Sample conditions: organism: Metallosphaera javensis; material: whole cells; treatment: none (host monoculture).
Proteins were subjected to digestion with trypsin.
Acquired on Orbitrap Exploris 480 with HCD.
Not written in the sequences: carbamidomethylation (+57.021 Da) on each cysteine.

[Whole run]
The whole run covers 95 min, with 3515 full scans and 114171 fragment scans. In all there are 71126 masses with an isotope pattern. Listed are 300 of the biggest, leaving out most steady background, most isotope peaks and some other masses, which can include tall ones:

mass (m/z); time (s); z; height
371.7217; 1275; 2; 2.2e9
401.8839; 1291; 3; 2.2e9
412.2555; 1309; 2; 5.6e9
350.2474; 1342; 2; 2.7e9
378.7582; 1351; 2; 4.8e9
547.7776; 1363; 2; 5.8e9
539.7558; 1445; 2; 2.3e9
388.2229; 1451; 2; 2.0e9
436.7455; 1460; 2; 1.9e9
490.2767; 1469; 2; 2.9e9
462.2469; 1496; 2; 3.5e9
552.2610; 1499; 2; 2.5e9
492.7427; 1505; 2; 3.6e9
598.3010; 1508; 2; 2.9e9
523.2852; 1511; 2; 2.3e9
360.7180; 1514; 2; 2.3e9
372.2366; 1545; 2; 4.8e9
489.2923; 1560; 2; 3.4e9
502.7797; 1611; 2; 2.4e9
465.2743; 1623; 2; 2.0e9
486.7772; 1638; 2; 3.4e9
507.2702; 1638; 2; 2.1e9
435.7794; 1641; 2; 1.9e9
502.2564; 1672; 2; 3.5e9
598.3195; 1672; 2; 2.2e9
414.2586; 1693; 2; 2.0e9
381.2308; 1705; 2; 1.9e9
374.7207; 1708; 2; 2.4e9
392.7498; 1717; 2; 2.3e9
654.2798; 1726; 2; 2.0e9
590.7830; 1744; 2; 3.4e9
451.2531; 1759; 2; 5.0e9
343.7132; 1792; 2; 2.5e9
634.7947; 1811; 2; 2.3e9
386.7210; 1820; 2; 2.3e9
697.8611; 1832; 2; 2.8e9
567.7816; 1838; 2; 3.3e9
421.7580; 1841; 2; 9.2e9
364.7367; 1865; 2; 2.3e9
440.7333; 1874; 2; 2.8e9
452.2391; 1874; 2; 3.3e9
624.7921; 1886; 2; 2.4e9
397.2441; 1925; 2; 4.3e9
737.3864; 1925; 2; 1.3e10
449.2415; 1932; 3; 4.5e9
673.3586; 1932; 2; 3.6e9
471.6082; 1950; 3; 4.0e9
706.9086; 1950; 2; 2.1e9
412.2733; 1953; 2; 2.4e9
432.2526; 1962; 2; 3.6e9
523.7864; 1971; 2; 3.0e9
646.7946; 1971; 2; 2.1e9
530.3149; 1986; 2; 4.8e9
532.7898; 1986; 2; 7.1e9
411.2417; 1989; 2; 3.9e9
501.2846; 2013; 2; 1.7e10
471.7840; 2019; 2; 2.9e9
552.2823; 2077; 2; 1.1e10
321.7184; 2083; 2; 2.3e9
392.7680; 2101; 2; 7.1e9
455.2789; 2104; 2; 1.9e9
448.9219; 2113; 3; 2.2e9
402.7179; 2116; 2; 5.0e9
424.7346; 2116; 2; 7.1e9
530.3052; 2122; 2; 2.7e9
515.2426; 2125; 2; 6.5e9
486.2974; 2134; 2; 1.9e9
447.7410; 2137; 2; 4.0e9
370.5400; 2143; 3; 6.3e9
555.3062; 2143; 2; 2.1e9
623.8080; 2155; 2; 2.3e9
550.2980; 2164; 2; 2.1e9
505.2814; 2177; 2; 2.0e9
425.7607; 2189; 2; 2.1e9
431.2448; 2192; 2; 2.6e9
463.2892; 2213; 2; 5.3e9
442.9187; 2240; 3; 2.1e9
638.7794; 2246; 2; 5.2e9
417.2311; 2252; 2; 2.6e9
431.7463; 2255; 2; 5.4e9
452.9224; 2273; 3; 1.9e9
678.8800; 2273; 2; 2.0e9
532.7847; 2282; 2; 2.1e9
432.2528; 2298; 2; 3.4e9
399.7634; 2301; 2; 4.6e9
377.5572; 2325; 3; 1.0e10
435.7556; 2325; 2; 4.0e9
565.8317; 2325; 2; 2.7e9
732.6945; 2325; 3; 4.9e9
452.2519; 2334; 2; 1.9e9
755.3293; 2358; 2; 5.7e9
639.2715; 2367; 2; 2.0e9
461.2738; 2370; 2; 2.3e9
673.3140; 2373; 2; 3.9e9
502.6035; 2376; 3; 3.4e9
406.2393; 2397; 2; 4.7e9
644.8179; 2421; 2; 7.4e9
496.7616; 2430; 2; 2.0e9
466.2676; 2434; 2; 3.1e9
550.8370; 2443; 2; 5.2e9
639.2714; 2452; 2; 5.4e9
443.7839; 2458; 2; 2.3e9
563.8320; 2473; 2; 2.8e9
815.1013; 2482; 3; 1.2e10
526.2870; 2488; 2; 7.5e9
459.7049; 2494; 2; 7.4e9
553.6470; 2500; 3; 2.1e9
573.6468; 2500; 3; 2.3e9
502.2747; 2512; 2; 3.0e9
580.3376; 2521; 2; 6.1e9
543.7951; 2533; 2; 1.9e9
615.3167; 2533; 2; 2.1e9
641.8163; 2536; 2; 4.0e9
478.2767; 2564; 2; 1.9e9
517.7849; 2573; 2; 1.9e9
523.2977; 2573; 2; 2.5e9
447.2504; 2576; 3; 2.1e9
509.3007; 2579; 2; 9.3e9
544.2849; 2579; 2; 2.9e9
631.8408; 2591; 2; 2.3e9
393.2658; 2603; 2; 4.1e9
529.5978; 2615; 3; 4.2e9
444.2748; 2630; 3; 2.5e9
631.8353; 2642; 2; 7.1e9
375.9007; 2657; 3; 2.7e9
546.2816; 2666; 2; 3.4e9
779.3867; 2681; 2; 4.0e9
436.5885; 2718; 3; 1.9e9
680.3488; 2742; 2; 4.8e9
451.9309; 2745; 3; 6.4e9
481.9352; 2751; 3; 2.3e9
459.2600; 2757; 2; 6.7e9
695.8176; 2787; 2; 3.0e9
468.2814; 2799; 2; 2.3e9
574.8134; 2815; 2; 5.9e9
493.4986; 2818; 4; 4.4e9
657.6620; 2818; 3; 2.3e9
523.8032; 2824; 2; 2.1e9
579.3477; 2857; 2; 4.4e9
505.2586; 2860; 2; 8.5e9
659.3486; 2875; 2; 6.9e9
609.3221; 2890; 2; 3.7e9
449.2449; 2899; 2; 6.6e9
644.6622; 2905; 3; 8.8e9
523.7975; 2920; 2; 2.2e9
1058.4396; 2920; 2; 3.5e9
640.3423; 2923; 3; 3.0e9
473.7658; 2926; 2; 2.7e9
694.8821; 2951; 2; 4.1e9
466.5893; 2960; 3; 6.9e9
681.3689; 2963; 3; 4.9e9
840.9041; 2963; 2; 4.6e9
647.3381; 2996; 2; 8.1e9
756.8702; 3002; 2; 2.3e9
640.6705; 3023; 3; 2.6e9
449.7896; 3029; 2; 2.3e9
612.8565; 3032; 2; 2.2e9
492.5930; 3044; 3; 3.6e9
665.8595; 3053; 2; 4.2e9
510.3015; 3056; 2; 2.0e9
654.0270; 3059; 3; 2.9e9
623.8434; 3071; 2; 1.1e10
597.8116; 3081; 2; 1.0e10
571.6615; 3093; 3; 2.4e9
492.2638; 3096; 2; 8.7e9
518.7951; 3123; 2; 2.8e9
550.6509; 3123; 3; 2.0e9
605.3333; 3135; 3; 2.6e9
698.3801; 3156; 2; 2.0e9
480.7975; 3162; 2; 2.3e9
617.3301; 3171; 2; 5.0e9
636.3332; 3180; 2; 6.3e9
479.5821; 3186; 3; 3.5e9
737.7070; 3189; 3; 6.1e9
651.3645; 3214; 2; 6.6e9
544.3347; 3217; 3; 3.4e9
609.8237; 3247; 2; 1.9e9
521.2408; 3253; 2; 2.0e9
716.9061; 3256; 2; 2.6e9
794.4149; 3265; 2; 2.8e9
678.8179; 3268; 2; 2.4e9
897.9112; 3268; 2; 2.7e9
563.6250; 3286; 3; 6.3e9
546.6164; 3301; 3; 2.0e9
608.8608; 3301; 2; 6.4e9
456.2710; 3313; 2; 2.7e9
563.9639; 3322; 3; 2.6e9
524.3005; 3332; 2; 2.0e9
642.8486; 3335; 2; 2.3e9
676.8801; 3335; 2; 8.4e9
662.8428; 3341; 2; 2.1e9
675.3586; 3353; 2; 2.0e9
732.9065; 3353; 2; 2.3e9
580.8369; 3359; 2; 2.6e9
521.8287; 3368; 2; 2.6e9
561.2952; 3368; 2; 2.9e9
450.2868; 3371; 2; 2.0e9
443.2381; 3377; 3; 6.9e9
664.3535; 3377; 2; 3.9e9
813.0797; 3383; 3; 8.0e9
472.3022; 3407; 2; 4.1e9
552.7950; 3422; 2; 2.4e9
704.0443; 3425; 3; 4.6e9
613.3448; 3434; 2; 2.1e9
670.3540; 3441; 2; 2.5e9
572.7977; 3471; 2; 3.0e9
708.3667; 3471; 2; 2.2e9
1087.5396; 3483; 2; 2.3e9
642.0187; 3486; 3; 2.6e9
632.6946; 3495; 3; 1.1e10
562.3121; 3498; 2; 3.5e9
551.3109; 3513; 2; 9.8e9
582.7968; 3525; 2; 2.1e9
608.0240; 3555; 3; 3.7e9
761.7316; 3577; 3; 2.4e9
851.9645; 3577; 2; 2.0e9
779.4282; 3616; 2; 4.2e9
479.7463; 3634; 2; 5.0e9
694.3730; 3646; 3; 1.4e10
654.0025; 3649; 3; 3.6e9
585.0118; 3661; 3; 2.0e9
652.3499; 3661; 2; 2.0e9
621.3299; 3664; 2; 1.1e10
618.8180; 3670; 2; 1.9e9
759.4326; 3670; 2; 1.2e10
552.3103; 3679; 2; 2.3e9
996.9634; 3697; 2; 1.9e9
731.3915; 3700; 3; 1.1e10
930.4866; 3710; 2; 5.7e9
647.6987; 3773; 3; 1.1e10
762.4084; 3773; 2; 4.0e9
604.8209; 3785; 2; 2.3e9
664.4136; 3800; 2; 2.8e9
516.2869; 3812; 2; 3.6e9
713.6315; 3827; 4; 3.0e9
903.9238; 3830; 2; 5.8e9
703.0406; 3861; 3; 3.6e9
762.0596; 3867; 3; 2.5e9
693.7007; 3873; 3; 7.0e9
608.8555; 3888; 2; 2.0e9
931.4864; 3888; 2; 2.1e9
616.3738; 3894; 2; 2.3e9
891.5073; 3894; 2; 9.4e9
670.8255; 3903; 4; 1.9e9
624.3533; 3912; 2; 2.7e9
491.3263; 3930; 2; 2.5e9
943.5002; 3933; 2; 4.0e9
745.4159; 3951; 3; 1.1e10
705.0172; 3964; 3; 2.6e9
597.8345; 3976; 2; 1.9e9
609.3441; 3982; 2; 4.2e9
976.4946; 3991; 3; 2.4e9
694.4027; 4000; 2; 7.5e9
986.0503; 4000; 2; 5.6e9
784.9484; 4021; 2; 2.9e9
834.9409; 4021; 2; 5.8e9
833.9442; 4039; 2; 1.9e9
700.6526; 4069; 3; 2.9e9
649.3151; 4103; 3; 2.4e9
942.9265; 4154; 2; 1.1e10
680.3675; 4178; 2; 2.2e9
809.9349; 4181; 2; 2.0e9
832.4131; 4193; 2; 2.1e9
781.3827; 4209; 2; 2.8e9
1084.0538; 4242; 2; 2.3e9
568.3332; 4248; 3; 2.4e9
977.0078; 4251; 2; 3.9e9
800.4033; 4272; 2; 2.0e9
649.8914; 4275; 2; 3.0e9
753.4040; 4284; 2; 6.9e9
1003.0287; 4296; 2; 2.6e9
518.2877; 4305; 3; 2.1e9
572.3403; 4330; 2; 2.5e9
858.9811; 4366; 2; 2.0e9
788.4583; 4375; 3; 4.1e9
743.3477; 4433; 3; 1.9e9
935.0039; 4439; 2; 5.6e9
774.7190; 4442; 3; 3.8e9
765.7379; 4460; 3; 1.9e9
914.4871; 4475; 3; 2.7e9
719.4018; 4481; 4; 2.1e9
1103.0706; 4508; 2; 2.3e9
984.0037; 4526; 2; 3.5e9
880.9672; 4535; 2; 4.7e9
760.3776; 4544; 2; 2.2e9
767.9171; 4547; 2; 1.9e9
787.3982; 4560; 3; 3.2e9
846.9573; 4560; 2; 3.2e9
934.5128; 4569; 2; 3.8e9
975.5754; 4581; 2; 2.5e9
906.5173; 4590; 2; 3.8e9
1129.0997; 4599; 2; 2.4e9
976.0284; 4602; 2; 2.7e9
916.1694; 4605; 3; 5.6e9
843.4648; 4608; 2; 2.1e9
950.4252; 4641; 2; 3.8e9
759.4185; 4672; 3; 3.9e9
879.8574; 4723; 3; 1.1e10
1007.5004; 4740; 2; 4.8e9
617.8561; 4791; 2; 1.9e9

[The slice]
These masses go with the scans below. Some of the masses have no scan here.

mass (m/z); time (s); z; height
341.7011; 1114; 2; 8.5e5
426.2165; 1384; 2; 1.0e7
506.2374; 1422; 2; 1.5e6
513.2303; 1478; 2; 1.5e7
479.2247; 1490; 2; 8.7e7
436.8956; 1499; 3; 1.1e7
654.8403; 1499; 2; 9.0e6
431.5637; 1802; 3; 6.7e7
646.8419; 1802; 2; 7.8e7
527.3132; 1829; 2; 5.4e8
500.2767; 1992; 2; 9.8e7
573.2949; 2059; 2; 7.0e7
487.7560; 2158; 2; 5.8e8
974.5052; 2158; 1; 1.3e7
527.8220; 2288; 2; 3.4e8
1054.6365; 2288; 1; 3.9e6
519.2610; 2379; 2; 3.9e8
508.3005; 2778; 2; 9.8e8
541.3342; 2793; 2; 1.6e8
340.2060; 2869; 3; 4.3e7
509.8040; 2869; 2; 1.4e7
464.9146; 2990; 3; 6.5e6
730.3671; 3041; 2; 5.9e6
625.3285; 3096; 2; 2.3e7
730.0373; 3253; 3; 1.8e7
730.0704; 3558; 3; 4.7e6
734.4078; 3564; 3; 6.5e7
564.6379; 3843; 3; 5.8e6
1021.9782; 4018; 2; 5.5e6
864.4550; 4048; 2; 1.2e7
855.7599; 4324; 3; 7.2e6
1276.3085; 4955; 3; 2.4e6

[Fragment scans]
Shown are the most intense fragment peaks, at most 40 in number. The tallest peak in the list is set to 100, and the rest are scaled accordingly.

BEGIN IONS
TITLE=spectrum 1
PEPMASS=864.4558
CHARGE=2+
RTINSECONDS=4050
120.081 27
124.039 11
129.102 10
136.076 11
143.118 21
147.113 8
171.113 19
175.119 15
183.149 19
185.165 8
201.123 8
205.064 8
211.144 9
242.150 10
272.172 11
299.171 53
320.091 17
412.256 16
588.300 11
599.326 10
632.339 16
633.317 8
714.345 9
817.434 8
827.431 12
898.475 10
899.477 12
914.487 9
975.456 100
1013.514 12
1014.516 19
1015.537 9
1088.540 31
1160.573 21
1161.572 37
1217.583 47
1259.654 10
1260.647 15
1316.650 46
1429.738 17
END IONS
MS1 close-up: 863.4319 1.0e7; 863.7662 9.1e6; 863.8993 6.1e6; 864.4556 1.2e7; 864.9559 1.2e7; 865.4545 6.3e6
Leading candidate: PLEESEIIAIIDEEK (prob. 0.40)
Ions assigned: y1-H2O at 129.102 | y1 at 147.113 | a2 at 183.149 | b2 at 211.144 | y5 at 633.317 | y7 at 817.434 | y11 at 1259.654 | y11 M+1 at 1260.647

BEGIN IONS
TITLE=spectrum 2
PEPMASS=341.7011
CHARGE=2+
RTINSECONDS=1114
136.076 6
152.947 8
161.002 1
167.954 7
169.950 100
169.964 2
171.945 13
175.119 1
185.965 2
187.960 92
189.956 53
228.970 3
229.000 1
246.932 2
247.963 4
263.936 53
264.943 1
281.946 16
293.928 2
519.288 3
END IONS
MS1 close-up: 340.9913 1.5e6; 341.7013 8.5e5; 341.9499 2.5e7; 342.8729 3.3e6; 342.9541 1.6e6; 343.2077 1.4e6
Leading candidate: no peptide assigned

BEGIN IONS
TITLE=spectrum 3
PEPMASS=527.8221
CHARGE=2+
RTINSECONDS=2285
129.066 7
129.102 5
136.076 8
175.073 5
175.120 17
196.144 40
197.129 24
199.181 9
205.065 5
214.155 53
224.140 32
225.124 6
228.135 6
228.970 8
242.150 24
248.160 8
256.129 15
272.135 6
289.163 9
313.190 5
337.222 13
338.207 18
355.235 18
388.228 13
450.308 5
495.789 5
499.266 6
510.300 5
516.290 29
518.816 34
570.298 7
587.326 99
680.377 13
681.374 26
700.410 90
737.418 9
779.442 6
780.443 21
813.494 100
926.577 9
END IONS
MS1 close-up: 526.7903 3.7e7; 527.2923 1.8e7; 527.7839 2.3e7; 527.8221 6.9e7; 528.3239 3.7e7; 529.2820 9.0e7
Leading candidate: QLLLAQVNR (prob. 0.99)
Ions assigned: y1 at 175.120 | a2 at 214.155 | b2-H2O at 224.140 | b2-NH3 at 225.124 | int QV at 228.135 | b2 at 242.150 | y2-NH3 at 272.135 | y2 at 289.163 | int LAQ at 313.190 | b3-H2O at 337.222 | b3-NH3 at 338.207 | b3 at 355.235 | y3 at 388.228 | b4-H2O at 450.308 | y4-NH3 at 499.266 | y4 at 516.290 | parent-H2O^2 at 518.816 | y5-NH3 at 570.298 | y5 at 587.326 | y6 at 700.410 | y7 at 813.494 | y8 at 926.577

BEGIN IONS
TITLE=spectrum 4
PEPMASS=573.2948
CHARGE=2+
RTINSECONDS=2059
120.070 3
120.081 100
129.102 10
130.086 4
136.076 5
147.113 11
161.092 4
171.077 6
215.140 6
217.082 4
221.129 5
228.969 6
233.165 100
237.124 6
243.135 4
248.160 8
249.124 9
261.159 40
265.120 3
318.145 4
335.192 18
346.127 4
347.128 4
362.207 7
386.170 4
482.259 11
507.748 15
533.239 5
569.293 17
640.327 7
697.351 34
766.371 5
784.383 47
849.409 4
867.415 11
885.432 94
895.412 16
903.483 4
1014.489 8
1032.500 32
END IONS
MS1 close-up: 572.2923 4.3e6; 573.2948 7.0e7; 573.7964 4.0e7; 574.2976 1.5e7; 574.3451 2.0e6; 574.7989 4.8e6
Leading candidate: IFTSGASFSTK (prob. 0.99)
Ions assigned: imm. F at 120.081 | y1-H2O at 129.102 | y1-NH3 at 130.086 | y1 at 147.113 | int FT-CO at 221.129 | a2 at 233.165 | y2 at 248.160 | int FT at 249.124 | b2 at 261.159 | y3 at 335.192 | b3 at 362.207 | y4 at 482.259 | y10-H2O^2 at 507.748 | y5 at 569.293 | y6 at 640.327 | y7 at 697.351 | y8-H2O at 766.371 | y8 at 784.383 | y9-H2O at 867.415 | y9 at 885.432 | y10-H2O at 1014.489 | y10 at 1032.500

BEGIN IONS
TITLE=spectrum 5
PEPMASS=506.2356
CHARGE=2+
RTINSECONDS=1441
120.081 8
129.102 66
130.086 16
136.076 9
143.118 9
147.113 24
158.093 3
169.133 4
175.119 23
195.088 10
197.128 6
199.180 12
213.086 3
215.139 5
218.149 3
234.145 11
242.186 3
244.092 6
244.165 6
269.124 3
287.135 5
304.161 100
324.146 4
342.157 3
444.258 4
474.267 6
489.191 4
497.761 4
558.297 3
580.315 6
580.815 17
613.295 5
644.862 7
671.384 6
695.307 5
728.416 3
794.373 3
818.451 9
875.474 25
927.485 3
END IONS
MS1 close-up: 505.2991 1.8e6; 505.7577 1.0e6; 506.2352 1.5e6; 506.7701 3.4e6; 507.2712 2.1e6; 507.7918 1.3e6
Leading candidate: ENTEDLYK (prob. 0.90)
Ions assigned: y1-H2O at 129.102 | y1-NH3 at 130.086 | imm. Y at 136.076 | y1 at 147.113 | b2 at 244.092

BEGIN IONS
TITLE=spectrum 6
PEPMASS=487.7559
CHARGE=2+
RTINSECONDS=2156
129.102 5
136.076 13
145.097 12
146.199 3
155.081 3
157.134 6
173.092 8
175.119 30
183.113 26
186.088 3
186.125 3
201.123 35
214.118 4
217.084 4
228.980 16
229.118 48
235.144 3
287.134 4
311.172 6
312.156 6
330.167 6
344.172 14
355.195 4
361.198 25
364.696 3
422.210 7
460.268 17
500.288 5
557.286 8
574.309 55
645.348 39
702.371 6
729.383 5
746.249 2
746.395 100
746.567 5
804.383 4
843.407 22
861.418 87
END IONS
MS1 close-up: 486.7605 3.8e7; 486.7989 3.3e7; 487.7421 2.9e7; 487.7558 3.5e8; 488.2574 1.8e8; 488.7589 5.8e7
Leading candidate: LDTANVWR (prob. 0.99)
Ions assigned: int TA-CO at 145.097 | int TA-H2O at 155.081 | int TA at 173.092 | y1 at 175.119 | int AN at 186.088 | int NV-CO at 186.125 | a2 at 201.123 | int NV at 214.118 | int DT at 217.084 | b2 at 229.118 | int TAN at 287.134 | b3-H2O at 312.156 | b3 at 330.167 | y2-NH3 at 344.172 | y2 at 361.198 | y6-H2O^2 at 364.696 | y7-H2O^2 at 422.210 | y3 at 460.268 | y4-NH3 at 557.286 | y4 at 574.309 | y5 at 645.348 | y6 at 746.395 | y7-H2O at 843.407 | y7 at 861.418

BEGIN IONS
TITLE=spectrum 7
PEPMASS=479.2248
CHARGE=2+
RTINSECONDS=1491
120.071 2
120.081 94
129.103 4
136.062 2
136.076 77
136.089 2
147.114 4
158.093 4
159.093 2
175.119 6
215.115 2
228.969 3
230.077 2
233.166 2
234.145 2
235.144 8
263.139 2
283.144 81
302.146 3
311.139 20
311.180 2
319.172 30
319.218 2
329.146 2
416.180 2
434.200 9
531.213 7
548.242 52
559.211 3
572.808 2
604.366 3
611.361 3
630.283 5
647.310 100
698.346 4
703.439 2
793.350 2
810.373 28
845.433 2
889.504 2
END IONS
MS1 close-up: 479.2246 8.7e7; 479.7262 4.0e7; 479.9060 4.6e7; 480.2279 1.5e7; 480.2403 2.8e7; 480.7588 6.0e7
Leading candidate: FYVNDSGR (prob. 0.99)
Ions assigned: imm. F at 120.081 | imm. Y at 136.076 | y1-NH3 at 158.093 | y1 at 175.119 | y2-NH3 at 215.115 | int ND at 230.077 | int YV-CO at 235.144 | int YV at 263.139 | a2 at 283.144 | y3-NH3 at 302.146 | b2 at 311.139 | y3 at 319.172 | int VND at 329.146 | int VNDS at 416.180 | y4 at 434.200 | y5-NH3 at 531.213 | y5 at 548.242 | y6-NH3 at 630.283 | y6 at 647.310 | y7-NH3 at 793.350 | y7 at 810.373

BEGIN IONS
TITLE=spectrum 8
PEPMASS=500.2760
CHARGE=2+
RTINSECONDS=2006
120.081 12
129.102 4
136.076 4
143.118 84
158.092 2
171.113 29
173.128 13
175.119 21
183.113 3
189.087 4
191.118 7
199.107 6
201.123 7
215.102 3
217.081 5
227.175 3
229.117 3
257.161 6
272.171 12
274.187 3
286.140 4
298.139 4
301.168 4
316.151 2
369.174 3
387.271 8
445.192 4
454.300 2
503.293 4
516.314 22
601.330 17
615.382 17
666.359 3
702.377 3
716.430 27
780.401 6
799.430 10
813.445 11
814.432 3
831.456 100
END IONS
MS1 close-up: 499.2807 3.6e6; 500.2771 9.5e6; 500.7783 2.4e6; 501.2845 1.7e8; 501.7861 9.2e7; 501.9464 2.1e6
Leading candidate: SLPTPSEIR (prob. 0.98)
Ions assigned: y1-NH3 at 158.092 | a2 at 173.128 | y1 at 175.119 | b2-H2O at 183.113 | b2 at 201.123 | y5^2 at 301.168 | y5 at 601.330 | y6 at 702.377 | y7 at 799.430

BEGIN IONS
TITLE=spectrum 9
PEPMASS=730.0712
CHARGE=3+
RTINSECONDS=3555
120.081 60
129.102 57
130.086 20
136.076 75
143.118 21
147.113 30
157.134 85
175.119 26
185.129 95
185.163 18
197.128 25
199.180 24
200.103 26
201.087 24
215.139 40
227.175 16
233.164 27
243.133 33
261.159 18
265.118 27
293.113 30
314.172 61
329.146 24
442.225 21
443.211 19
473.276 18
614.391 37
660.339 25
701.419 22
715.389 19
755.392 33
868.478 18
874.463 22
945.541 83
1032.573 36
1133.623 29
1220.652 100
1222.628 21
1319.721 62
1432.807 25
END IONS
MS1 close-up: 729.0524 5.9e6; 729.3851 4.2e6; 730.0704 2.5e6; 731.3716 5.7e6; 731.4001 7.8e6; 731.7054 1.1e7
Leading candidate: IAELEAQIVSTSPFSPELKK as its M+1 isotope (prob. 0.99)
Ions assigned: imm. F at 120.081 | y1-H2O at 129.102 | y1-NH3 at 130.086 | y1 at 147.113 | a2 at 157.134 | b2 at 185.129 | int AQ at 200.103 | int AE at 201.087 | int EL-CO at 215.139 | int EL at 243.133 | b3 at 314.172 | int EAQ at 329.146 | int AELE at 443.211 | y8^2 at 473.276 | y5 at 614.391 | y6 at 701.419 | b7 at 755.392 | b8 at 868.478 | y8 at 945.541 | y9 at 1032.573 | y10 at 1133.623 | y11 at 1220.652 | y12 at 1319.721 | y13 at 1432.807

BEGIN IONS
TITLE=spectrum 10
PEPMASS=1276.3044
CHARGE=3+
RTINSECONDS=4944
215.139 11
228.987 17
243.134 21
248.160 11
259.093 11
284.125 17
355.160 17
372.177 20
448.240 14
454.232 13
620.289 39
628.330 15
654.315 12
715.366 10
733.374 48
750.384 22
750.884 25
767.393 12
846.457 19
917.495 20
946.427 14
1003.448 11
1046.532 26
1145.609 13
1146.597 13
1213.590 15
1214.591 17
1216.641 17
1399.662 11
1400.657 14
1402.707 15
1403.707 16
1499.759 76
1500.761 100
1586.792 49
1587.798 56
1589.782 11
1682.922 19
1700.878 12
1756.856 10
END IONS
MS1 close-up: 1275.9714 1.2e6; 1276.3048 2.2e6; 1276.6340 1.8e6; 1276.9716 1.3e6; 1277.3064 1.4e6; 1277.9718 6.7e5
Leading candidate: LDLTGQSCAGPLGELSGVLEEISPGEAVEAILGDEATK as its M+1 isotope (prob. 0.90)
Ions assigned: int LT at 215.139 | int EL at 243.134 | y2 at 248.160 | int EE at 259.093 | int PGE at 284.125 | int PGEA at 355.160 | int LEE at 372.177 | y4 at 448.240 | int PGEAV at 454.232 | y6 at 620.289 | b6 at 628.330 | b7 at 715.366 | y7 at 733.374 | y15^2 at 750.384 | y15^2 M+1 at 750.884 | y8 at 846.457 | y9 at 917.495 | b9 at 946.427 | b10 at 1003.448 | y10 at 1046.532 | y11 at 1145.609 | b12 at 1213.590 | b12 M+1 at 1214.591 | y12 at 1216.641 | b14 at 1399.662 | b14 M+1 at 1400.657 | y14 at 1402.707 | y28-NH3^2 at 1403.707 | y15 at 1499.759 | y15 M+1 at 1500.761 | y16 at 1586.792 | y16 M+1 at 1587.798

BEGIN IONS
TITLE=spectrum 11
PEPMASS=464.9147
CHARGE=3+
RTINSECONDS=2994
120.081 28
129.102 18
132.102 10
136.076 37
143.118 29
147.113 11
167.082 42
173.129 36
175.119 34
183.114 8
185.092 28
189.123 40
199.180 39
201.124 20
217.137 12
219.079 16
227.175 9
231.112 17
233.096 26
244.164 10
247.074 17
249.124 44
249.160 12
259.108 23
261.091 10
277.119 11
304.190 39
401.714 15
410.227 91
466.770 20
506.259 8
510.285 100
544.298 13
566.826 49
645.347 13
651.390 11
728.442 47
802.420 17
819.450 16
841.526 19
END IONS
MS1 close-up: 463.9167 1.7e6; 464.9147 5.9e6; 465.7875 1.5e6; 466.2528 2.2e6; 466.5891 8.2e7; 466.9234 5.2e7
Leading candidate: EMISLPDYIRR (prob. 0.99)
Ions assigned: imm. Y at 136.076 | int IS-CO at 173.129 | y1 at 175.119 | int IS-H2O at 183.114 | int IS at 201.124 | a2 at 233.096 | b2 at 261.091 | y4^2 at 304.190 | y6-NH3^2 at 401.714 | y6^2 at 410.227 | y7^2 at 466.770 | y8^2 at 510.285 | y9^2 at 566.826 | y6-NH3 at 802.420 | y6 at 819.450

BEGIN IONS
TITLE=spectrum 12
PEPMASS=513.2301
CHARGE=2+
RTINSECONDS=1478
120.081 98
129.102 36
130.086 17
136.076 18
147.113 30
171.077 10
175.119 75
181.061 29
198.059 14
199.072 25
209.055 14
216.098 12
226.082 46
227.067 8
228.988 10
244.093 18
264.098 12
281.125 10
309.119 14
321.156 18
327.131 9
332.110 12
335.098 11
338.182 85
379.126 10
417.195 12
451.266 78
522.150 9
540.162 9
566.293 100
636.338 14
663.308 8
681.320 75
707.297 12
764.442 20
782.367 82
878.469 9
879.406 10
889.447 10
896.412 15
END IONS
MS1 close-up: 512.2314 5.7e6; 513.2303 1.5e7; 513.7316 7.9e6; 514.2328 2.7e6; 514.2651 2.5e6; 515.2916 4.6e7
Leading candidate: ENTDDLYR (prob. 0.99)
Ions assigned: imm. Y at 136.076 | y1 at 175.119 | a2 at 216.098 | b2-H2O at 226.082 | b2-NH3 at 227.067 | b2 at 244.093 | y2-NH3 at 321.156 | b3-H2O at 327.131 | int TDD at 332.110 | y2 at 338.182 | y3 at 451.266 | y4 at 566.293 | y5-H2O at 663.308 | y5 at 681.320 | y6 at 782.367 | y7 at 896.412

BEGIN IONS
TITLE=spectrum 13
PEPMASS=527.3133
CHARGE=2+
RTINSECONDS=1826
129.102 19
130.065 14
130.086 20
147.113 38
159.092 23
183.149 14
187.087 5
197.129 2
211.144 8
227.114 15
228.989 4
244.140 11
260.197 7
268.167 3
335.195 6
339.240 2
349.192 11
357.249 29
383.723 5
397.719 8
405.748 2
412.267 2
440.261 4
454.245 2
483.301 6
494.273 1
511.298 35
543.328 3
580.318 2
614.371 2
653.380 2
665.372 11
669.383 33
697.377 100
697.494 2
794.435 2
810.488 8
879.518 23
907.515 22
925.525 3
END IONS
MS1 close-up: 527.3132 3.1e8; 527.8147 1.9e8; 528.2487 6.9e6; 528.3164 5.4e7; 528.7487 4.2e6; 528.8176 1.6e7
Leading candidate: SRPVAWPLK (prob. 0.99)
Ions assigned: y1-H2O at 129.102 | y1-NH3 at 130.086 | y1 at 147.113 | imm. W at 159.092 | int PL-CO at 183.149 | int PV at 197.129 | int PL at 211.144 | b2-NH3 at 227.114 | b2 at 244.140 | y2 at 260.197 | int PVA at 268.167 | y3-H2O at 339.240 | b6^2 at 349.192 | y3 at 357.249 | b7^2 at 397.719 | y7^2 at 405.748 | a4 at 412.267 | b4 at 440.261 | int PVAW at 454.245 | a5 at 483.301 | b5-NH3 at 494.273 | b5 at 511.298 | y4 at 543.328 | y5 at 614.371 | a6 at 669.383 | b6 at 697.377 | b7 at 794.435 | y7 at 810.488 | a8 at 879.518 | b8 at 907.515

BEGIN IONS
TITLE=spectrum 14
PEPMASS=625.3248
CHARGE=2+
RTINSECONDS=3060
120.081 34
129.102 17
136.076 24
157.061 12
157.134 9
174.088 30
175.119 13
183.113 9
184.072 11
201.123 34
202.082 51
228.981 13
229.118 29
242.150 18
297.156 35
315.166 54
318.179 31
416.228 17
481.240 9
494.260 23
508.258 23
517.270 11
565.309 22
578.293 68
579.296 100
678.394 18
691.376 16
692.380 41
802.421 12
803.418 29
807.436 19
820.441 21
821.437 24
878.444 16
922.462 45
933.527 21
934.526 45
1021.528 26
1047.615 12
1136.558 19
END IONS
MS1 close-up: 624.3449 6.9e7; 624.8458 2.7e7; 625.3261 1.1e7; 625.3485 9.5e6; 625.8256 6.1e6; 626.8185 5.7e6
Leading candidate: LDVDEIQVYR (prob. 0.99)
Ions assigned: imm. Y at 136.076 | y1 at 175.119 | a2 at 201.123 | b2 at 229.118 | y4 at 565.309 | y5 at 678.394 | y6 at 807.436 | y7 at 922.462 | y8 at 1021.528 | y9 at 1136.558
Another precursor seems to contribute: NSLLQLPYGGGK, charge 2, m/z 623.84; its peaks: b2 at 202.082 | b3 at 315.166 | y4 at 318.179 | y5 at 481.240 | y6 at 578.293 | y7 at 691.376

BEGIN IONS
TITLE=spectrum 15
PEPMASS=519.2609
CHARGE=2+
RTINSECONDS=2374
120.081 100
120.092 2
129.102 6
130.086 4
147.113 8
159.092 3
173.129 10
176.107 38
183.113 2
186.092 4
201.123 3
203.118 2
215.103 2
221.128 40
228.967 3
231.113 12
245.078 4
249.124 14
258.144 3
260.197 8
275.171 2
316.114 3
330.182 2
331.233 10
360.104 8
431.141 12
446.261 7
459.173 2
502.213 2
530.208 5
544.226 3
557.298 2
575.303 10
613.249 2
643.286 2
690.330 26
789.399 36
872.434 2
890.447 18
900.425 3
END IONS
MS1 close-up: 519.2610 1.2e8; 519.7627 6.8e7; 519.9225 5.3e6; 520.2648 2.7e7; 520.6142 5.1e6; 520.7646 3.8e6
Leading candidate: FTVDEDALK (prob. 0.99)
Ions assigned: imm. F at 120.081 | y1-H2O at 129.102 | y1-NH3 at 130.086 | y1 at 147.113 | int TV-CO at 173.129 | int TV-H2O at 183.113 | int TV at 201.123 | int VD at 215.103 | a2 at 221.128 | b2-H2O at 231.113 | int DE at 245.078 | b2 at 249.124 | y2 at 260.197 | int EDA at 316.114 | b3-H2O at 330.182 | y3 at 331.233 | int DED at 360.104 | int DEDA at 431.141 | y4 at 446.261 | int VDED at 459.173 | y5-H2O at 557.298 | y5 at 575.303 | y6 at 690.330 | y7 at 789.399 | y8-H2O at 872.434 | y8 at 890.447

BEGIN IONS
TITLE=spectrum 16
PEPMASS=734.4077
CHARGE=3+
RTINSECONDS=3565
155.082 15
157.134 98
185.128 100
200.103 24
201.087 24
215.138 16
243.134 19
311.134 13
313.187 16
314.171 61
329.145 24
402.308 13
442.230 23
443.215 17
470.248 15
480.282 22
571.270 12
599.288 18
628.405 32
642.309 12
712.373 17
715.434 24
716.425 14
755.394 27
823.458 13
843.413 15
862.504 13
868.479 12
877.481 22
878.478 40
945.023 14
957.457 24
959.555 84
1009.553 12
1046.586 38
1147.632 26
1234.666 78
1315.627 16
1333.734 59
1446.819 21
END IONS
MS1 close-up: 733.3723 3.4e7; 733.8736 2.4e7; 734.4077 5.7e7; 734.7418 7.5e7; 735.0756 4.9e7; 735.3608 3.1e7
Leading candidate: IAELEAQIVSTSPFSPELK(+14.02)K (prob. 0.80); else IAELEAQIVSTSPFSPELKK(+14.02) (prob. 0.05)
Positional isomers that this scan does not fully resolve.
Ions assigned for the first candidate: a2 at 157.134 | b2 at 185.128 | int AQ at 200.103 | int AE at 201.087 | int EL-CO at 215.138 | int EL at 243.134 | int EAQ-H2O at 311.134 | int AQI at 313.187 | b3 at 314.171 | int EAQ at 329.145 | y3 at 402.308 | int LEAQ at 442.230 | int AELE at 443.215 | y8^2 at 480.282 | y5 at 628.405 | y6 at 715.434 | b7 at 755.394 | y15^2 at 823.458 | y7 at 862.504 | b8 at 868.479 | y8 at 959.555 | y9 at 1046.586 | y10 at 1147.632 | y11 at 1234.666 | y12 at 1333.734 | y13 at 1446.819

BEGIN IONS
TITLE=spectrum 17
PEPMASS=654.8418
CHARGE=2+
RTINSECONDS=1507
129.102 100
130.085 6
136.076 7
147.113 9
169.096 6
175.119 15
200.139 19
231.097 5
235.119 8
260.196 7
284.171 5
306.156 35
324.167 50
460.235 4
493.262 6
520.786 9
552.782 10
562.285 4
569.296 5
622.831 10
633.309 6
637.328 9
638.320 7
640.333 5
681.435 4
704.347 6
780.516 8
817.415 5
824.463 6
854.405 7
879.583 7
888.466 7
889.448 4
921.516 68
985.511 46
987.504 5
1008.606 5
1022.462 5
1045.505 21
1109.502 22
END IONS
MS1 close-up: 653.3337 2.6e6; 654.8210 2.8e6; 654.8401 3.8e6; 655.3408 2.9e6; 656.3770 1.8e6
Leading candidate: SVHPAIAPM(+15.99)VDR (prob. 0.99)
Ions assigned: b2-H2O at 169.096 | y1 at 175.119 | b3-H2O at 306.156 | b3 at 324.167 | y9^2 at 493.262 | y10-H2O^2 at 552.782 | y5 at 633.309 | y6 at 704.347 | y7 at 817.415 | y8-CH4SO at 824.463 | y8 at 888.466 | y9-CH4SO at 921.516 | y9 at 985.511

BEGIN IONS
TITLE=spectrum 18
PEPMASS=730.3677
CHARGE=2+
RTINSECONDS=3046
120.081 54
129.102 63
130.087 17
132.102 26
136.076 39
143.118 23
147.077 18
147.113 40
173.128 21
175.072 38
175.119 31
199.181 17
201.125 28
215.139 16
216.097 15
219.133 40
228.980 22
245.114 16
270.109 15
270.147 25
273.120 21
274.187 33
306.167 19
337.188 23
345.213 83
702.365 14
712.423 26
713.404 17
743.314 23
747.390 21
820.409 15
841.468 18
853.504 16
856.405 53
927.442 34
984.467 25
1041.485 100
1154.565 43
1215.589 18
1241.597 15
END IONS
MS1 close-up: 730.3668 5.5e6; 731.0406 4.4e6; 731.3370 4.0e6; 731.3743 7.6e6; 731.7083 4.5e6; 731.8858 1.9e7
Leading candidate: KGPSDEEIAGGLSSL (prob. 0.99)
Ions assigned: y1 at 132.102 | y2-H2O at 201.125 | y2 at 219.133 | y3 at 306.167 | b7 at 743.314 | b8 at 856.405 | b9 at 927.442 | b10 at 984.467 | b11 at 1041.485 | b12 at 1154.565 | b13 at 1241.597

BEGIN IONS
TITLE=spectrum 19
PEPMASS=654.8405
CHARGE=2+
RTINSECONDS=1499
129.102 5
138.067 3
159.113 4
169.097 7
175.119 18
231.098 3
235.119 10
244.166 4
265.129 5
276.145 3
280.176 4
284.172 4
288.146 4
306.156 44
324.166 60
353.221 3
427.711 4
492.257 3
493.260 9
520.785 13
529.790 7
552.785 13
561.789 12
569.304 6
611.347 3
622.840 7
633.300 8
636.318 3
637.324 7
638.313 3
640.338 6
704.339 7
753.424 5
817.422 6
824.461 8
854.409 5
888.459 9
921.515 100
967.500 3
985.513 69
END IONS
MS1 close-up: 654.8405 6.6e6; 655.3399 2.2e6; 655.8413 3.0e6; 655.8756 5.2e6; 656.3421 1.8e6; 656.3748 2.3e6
Same precursor as scan 17 and at about the same time. Shared peaks include scan 17's b3, y1, y5, y6, y7, y8, y9 and y9^2.
Leading candidate: SVHPAIAPM(+15.99)VDR (prob. 0.99)
Ions assigned: a2 at 159.113 | b2-H2O at 169.097 | y1 at 175.119 | int HP at 235.119 | b3-H2O at 306.156 | b3 at 324.166 | b5 at 492.257 | y9^2 at 493.260 | y10-CH4SO^2 at 529.790 | y10-H2O^2 at 552.785 | y10^2 at 561.789 | y5-CH4SO at 569.304 | parent-CH4SO^2 at 622.840 | y5 at 633.300 | y6-CH4SO at 640.338 | y6 at 704.339 | y7-CH4SO at 753.424 | y7 at 817.422 | y8-CH4SO at 824.461 | y8 at 888.459 | y9-CH4SO at 921.515 | y9-H2O at 967.500 | y9 at 985.513

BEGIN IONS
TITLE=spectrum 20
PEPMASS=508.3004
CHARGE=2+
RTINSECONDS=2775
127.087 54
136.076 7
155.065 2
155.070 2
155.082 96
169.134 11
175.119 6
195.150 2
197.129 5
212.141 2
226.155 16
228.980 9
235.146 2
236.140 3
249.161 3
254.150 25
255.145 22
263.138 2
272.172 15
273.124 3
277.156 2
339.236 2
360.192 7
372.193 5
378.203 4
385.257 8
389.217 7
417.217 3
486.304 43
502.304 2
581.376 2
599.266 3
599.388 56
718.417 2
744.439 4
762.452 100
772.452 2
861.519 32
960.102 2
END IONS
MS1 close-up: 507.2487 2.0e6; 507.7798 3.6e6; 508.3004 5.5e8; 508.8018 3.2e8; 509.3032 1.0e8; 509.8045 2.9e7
Leading candidate: GPVYLTLPR (prob. 0.99)
Ions assigned: a2 at 127.087 | imm. Y at 136.076 | b2 at 155.082 | int PV-CO at 169.134 | y1 at 175.119 | int PV at 197.129 | a3 at 226.155 | int VY-CO at 235.146 | b3-H2O at 236.140 | int YL-CO at 249.161 | b3 at 254.150 | y2-NH3 at 255.145 | int VY at 263.138 | y2 at 272.172 | int YL at 277.156 | int PVY at 360.192 | int YLT at 378.203 | y3 at 385.257 | a4 at 389.217 | b4 at 417.217 | y4 at 486.304 | y5-H2O at 581.376 | y5 at 599.388 | y6 at 762.452 | y7 at 861.519

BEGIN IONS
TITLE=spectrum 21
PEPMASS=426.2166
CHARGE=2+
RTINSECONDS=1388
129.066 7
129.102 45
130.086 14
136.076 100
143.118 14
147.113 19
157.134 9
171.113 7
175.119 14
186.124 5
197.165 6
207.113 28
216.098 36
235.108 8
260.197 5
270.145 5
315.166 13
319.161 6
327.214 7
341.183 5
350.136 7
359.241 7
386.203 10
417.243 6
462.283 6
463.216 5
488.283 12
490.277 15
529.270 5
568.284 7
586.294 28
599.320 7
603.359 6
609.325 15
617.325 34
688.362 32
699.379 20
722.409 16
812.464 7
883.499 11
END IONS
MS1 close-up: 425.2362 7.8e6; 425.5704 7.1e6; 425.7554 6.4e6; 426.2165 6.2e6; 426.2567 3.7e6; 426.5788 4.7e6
Leading candidate: YAEVNQK (prob. 0.90)
Ions assigned: y1-H2O at 129.102 | y1-NH3 at 130.086 | imm. Y at 136.076 | y1 at 147.113 | a2 at 207.113 | b2 at 235.108 | b4 at 463.216 | y4 at 488.283 | y5-H2O at 599.320 | y5 at 617.325 | y6 at 688.362

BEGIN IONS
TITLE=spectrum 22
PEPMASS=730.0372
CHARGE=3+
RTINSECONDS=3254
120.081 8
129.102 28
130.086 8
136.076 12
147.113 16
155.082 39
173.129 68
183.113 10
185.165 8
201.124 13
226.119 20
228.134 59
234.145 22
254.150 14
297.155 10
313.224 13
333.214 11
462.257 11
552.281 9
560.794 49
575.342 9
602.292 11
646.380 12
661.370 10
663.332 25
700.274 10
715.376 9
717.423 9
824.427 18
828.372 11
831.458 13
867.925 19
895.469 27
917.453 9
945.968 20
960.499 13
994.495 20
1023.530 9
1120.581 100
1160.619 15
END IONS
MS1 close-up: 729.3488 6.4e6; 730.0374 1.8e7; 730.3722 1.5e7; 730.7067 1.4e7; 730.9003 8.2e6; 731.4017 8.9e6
Leading candidate: no confident match

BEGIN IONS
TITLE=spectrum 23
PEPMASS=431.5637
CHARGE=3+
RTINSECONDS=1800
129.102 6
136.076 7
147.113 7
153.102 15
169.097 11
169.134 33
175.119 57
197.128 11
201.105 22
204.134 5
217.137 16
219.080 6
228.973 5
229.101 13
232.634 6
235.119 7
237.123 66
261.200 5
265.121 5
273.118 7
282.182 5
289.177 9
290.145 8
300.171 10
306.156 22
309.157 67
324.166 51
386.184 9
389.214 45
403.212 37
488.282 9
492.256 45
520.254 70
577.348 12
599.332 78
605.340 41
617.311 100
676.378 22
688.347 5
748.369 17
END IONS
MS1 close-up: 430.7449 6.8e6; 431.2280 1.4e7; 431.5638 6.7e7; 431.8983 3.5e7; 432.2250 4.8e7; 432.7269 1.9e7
Compared with scan 19, this peptide measures about 16.00 Da lighter. Shared peaks include that scan's b3, b5 and y1. Moved by the same mass: scan 19's y5 to 617.311, y6 to 688.347.
Leading candidate: SVHPAIAPMVDR (prob. 0.99)
Ions assigned: b2-H2O at 169.097 | y1 at 175.119 | int PM-CO at 201.105 | int PM at 229.101 | int HP at 235.119 | y2-NH3 at 273.118 | int PAI at 282.182 | y2 at 290.145 | b3-H2O at 306.156 | y5^2 at 309.157 | b3 at 324.166 | y3 at 389.214 | b4-H2O at 403.212 | b5 at 492.256 | y4 at 520.254 | a6 at 577.348 | b6 at 605.340 | y5 at 617.311 | b7 at 676.378 | y6 at 688.347

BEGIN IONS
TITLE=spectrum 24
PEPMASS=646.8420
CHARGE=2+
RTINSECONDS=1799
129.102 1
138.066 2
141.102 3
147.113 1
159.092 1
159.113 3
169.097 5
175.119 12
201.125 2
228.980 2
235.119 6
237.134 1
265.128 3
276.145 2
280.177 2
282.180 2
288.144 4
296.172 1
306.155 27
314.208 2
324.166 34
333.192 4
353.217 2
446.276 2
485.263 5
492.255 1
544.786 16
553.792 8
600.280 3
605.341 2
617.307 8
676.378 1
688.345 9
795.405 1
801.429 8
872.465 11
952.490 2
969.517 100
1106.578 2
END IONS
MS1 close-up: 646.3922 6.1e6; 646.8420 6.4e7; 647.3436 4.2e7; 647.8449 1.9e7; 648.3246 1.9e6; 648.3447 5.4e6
The same neutral mass as scan 23, at another charge and at about the same time. Recurring here: scan 23's b3, b5, b6, b7, y1, y5 and y6.
Leading candidate: SVHPAIAPMVDR (prob. 0.99)
Ions assigned: a2 at 159.113 | b2-H2O at 169.097 | y1 at 175.119 | int HP at 235.119 | int VH at 237.134 | int PAI at 282.180 | a3 at 296.172 | b3-H2O at 306.155 | b3 at 324.166 | int PAIA at 353.217 | y9^2 at 485.263 | b5 at 492.255 | y10-H2O^2 at 544.786 | y10^2 at 553.792 | y5-NH3 at 600.280 | b6 at 605.341 | y5 at 617.307 | b7 at 676.378 | y6 at 688.345 | y7 at 801.429 | y8 at 872.465 | y9-NH3 at 952.490 | y9 at 969.517 | y10 at 1106.578

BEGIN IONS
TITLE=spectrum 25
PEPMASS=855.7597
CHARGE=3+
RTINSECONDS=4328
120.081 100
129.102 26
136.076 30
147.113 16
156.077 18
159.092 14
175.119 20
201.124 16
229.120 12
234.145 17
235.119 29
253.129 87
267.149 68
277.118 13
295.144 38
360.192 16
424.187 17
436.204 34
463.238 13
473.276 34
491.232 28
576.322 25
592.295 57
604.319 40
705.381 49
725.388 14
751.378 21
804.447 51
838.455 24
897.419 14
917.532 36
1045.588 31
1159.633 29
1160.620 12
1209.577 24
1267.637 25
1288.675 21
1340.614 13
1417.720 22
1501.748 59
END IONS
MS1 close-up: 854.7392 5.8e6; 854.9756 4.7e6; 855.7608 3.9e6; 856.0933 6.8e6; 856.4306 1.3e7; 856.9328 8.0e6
Leading candidate: not identified
Part of the spectrum fits: FFEENGAIVIGVSDSK, charge 2, m/z 856.43; its peaks: y1 at 147.113 | y2 at 234.145 | b2 at 295.144 | b3 at 424.187 | y4 at 436.204 | y6 at 592.295 | y7 at 705.381 | y8 at 804.447 | y9 at 917.532 | y11 at 1045.588 | y12 at 1159.633 | y13 at 1288.675 | y14 at 1417.720

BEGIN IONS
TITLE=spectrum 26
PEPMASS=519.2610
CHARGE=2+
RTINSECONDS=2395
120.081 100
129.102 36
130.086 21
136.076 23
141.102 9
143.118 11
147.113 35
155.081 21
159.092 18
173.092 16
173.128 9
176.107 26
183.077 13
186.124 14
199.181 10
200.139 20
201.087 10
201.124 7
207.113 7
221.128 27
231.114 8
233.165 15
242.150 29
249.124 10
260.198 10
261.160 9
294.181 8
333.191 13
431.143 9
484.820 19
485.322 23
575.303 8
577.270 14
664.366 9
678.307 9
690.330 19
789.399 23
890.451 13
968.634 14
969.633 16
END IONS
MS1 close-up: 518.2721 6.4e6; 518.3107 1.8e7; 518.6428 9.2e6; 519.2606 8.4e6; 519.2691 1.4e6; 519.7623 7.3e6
The same precursor as scan 15 and at about the same time. Recurring here: scan 15's b2, y1, y2, y5, y6, y7 and y8.
Leading candidate: FTVDEDALK (prob. 0.99)
Ions assigned: imm. F at 120.081 | y1-H2O at 129.102 | y1-NH3 at 130.086 | y1 at 147.113 | a2 at 221.128 | b2-H2O at 231.114 | b2 at 249.124 | y2 at 260.198 | int DEDA at 431.143 | y5 at 575.303 | y6 at 690.330 | y7 at 789.399 | y8 at 890.451

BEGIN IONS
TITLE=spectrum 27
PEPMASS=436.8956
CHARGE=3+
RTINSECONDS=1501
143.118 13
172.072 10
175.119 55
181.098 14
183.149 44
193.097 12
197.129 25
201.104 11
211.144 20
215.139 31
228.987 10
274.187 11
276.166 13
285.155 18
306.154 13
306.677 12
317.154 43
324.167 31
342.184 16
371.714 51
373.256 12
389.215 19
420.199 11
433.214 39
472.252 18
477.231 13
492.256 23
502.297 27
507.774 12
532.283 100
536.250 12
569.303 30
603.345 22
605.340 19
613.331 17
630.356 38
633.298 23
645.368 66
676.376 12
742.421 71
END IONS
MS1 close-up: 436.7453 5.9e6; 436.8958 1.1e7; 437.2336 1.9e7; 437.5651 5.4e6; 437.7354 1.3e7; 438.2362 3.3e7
The same neutral mass as scan 19, at another charge and at about the same time. Recurring here: that scan's b3, b5, y1 and y5.
Leading candidate: SVHPAIAPM(+15.99)VDR (prob. 0.99)
Ions assigned: y1 at 175.119 | y5-CH4SO^2 at 285.155 | b3-H2O at 306.154 | y5^2 at 317.154 | b3 at 324.167 | y3 at 389.215 | y4-CH4SO at 472.252 | b5 at 492.256 | y4 at 536.250 | y5-CH4SO at 569.303 | b6 at 605.340 | y5 at 633.298 | b7 at 676.376

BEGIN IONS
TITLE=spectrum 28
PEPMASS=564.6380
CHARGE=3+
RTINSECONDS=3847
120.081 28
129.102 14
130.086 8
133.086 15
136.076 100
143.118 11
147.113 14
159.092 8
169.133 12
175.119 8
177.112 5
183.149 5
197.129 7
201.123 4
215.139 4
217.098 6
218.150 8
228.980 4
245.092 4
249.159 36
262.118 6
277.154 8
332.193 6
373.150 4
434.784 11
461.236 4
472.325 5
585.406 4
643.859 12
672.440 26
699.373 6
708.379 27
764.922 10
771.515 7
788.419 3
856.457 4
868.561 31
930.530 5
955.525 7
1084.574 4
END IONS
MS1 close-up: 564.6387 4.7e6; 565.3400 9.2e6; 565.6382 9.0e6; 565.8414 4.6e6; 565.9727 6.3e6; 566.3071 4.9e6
Leading candidate: unknown

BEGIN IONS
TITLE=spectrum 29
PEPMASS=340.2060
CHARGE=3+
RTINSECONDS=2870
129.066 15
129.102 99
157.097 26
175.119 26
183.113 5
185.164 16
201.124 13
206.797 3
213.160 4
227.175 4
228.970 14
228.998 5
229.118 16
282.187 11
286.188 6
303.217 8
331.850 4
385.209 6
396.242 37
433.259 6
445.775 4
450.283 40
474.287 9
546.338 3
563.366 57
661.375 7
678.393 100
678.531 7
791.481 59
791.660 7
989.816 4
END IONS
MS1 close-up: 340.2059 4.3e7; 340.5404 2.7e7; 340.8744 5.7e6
Leading candidate: AGVLDIFKR (prob. 0.99)
Ions assigned: b2 at 129.066 | int GV-CO at 129.102 | int GV at 157.097 | y1 at 175.119 | int VL-CO at 185.164 | int LD-CO at 201.124 | int VL at 213.160 | int LD at 229.118 | y4^2 at 282.187 | y2-NH3 at 286.188 | y2 at 303.217 | int GVLD at 385.209 | y6^2 at 396.242 | y3-NH3 at 433.259 | y7^2 at 445.775 | y3 at 450.283 | y8^2 at 474.287 | y4-NH3 at 546.338 | y4 at 563.366 | y5-NH3 at 661.375 | y5 at 678.393 | y6 at 791.481

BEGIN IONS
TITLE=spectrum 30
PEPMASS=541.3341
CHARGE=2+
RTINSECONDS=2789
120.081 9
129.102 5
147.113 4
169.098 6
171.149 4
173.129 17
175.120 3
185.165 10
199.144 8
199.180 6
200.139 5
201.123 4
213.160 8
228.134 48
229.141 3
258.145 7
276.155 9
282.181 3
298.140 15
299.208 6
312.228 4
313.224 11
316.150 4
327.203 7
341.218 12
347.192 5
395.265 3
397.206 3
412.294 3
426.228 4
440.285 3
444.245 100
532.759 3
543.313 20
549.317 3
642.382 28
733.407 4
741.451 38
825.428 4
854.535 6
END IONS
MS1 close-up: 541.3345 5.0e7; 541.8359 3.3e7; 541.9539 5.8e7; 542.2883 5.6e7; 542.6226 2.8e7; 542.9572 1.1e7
Leading candidate: GGLIVVVPAEK (prob. 0.99)
Ions assigned: y1-H2O at 129.102 | y1 at 147.113 | int PA at 169.098 | int VV-CO at 171.149 | int IV-CO at 185.165 | int VV at 199.144 | a3 at 200.139 | int IV at 213.160 | b3 at 228.134 | y2-H2O at 258.145 | y2 at 276.155 | int PAE at 298.140 | int IVV at 312.228 | a4 at 313.224 | b4 at 341.218 | y3 at 347.192 | int VVVP at 395.265 | int VPAE at 397.206 | a5 at 412.294 | b5 at 440.285 | y4 at 444.245 | y5 at 543.313 | y6 at 642.382 | y7 at 741.451 | y8 at 854.535

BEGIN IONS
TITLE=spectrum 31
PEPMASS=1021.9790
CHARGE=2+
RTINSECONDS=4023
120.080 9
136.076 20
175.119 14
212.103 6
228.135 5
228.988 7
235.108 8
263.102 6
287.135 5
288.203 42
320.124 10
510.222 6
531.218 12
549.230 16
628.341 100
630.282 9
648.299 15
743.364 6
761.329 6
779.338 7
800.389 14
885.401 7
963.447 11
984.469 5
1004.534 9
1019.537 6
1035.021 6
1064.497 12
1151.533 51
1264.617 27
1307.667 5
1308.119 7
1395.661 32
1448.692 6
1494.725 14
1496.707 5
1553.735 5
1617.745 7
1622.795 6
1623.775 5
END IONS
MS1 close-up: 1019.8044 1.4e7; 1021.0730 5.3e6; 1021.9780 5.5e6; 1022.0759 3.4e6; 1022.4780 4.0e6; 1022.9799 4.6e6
Leading candidate: DFGTGAVMISTYGDPQDIR (prob. 0.99)
Ions assigned: imm. F at 120.080 | imm. Y at 136.076 | y1 at 175.119 | int GAV at 228.135 | a2 at 235.108 | b2 at 263.102 | int GTGA at 287.135 | y2 at 288.203 | b3 at 320.124 | b6-H2O at 531.218 | b6 at 549.230 | y5 at 628.341 | b7-H2O at 630.282 | b7 at 648.299 | y6 at 743.364 | b8-H2O at 761.329 | b8 at 779.338 | y7 at 800.389 | y8 at 963.447 | y9 at 1064.497 | y10 at 1151.533 | y11 at 1264.617 | y12 at 1395.661 | y13 at 1494.725 | y15 at 1622.795

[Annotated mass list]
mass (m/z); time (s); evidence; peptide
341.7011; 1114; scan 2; unlabelled
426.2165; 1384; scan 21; YAEVNQK
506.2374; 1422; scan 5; ENTEDLYK
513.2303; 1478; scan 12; ENTDDLYR
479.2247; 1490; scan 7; FYVNDSGR
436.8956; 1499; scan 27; SVHPAIAPM(+15.99)VDR
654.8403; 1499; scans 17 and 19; SVHPAIAPM(+15.99)VDR
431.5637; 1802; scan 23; SVHPAIAPMVDR
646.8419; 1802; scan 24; SVHPAIAPMVDR
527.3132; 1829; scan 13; SRPVAWPLK
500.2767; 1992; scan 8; SLPTPSEIR
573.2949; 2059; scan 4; IFTSGASFSTK
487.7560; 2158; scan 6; LDTANVWR
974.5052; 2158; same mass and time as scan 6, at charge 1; LDTANVWR
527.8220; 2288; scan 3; QLLLAQVNR
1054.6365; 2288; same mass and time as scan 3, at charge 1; QLLLAQVNR
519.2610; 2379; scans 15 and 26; FTVDEDALK
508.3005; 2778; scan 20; GPVYLTLPR
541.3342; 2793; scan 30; GGLIVVVPAEK
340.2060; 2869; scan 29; AGVLDIFKR
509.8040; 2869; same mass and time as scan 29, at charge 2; AGVLDIFKR
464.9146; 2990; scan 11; EMISLPDYIRR
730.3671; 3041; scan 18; KGPSDEEIAGGLSSL
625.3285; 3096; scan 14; LDVDEIQVYR
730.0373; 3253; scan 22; unlabelled
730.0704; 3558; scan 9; IAELEAQIVSTSPFSPELKK as its M+1 isotope
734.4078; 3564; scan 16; IAELEAQIVSTSPFSPELK(+14.02)K (site uncertain)
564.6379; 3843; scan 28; unlabelled
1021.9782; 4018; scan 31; DFGTGAVMISTYGDPQDIR
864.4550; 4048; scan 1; PLEESEIIAIIDEEK (only a guess)
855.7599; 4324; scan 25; unlabelled
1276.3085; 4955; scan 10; LDLTGQSCAGPLGELSGVLEEISPGEAVEAILGDEATK as its M+1 isotope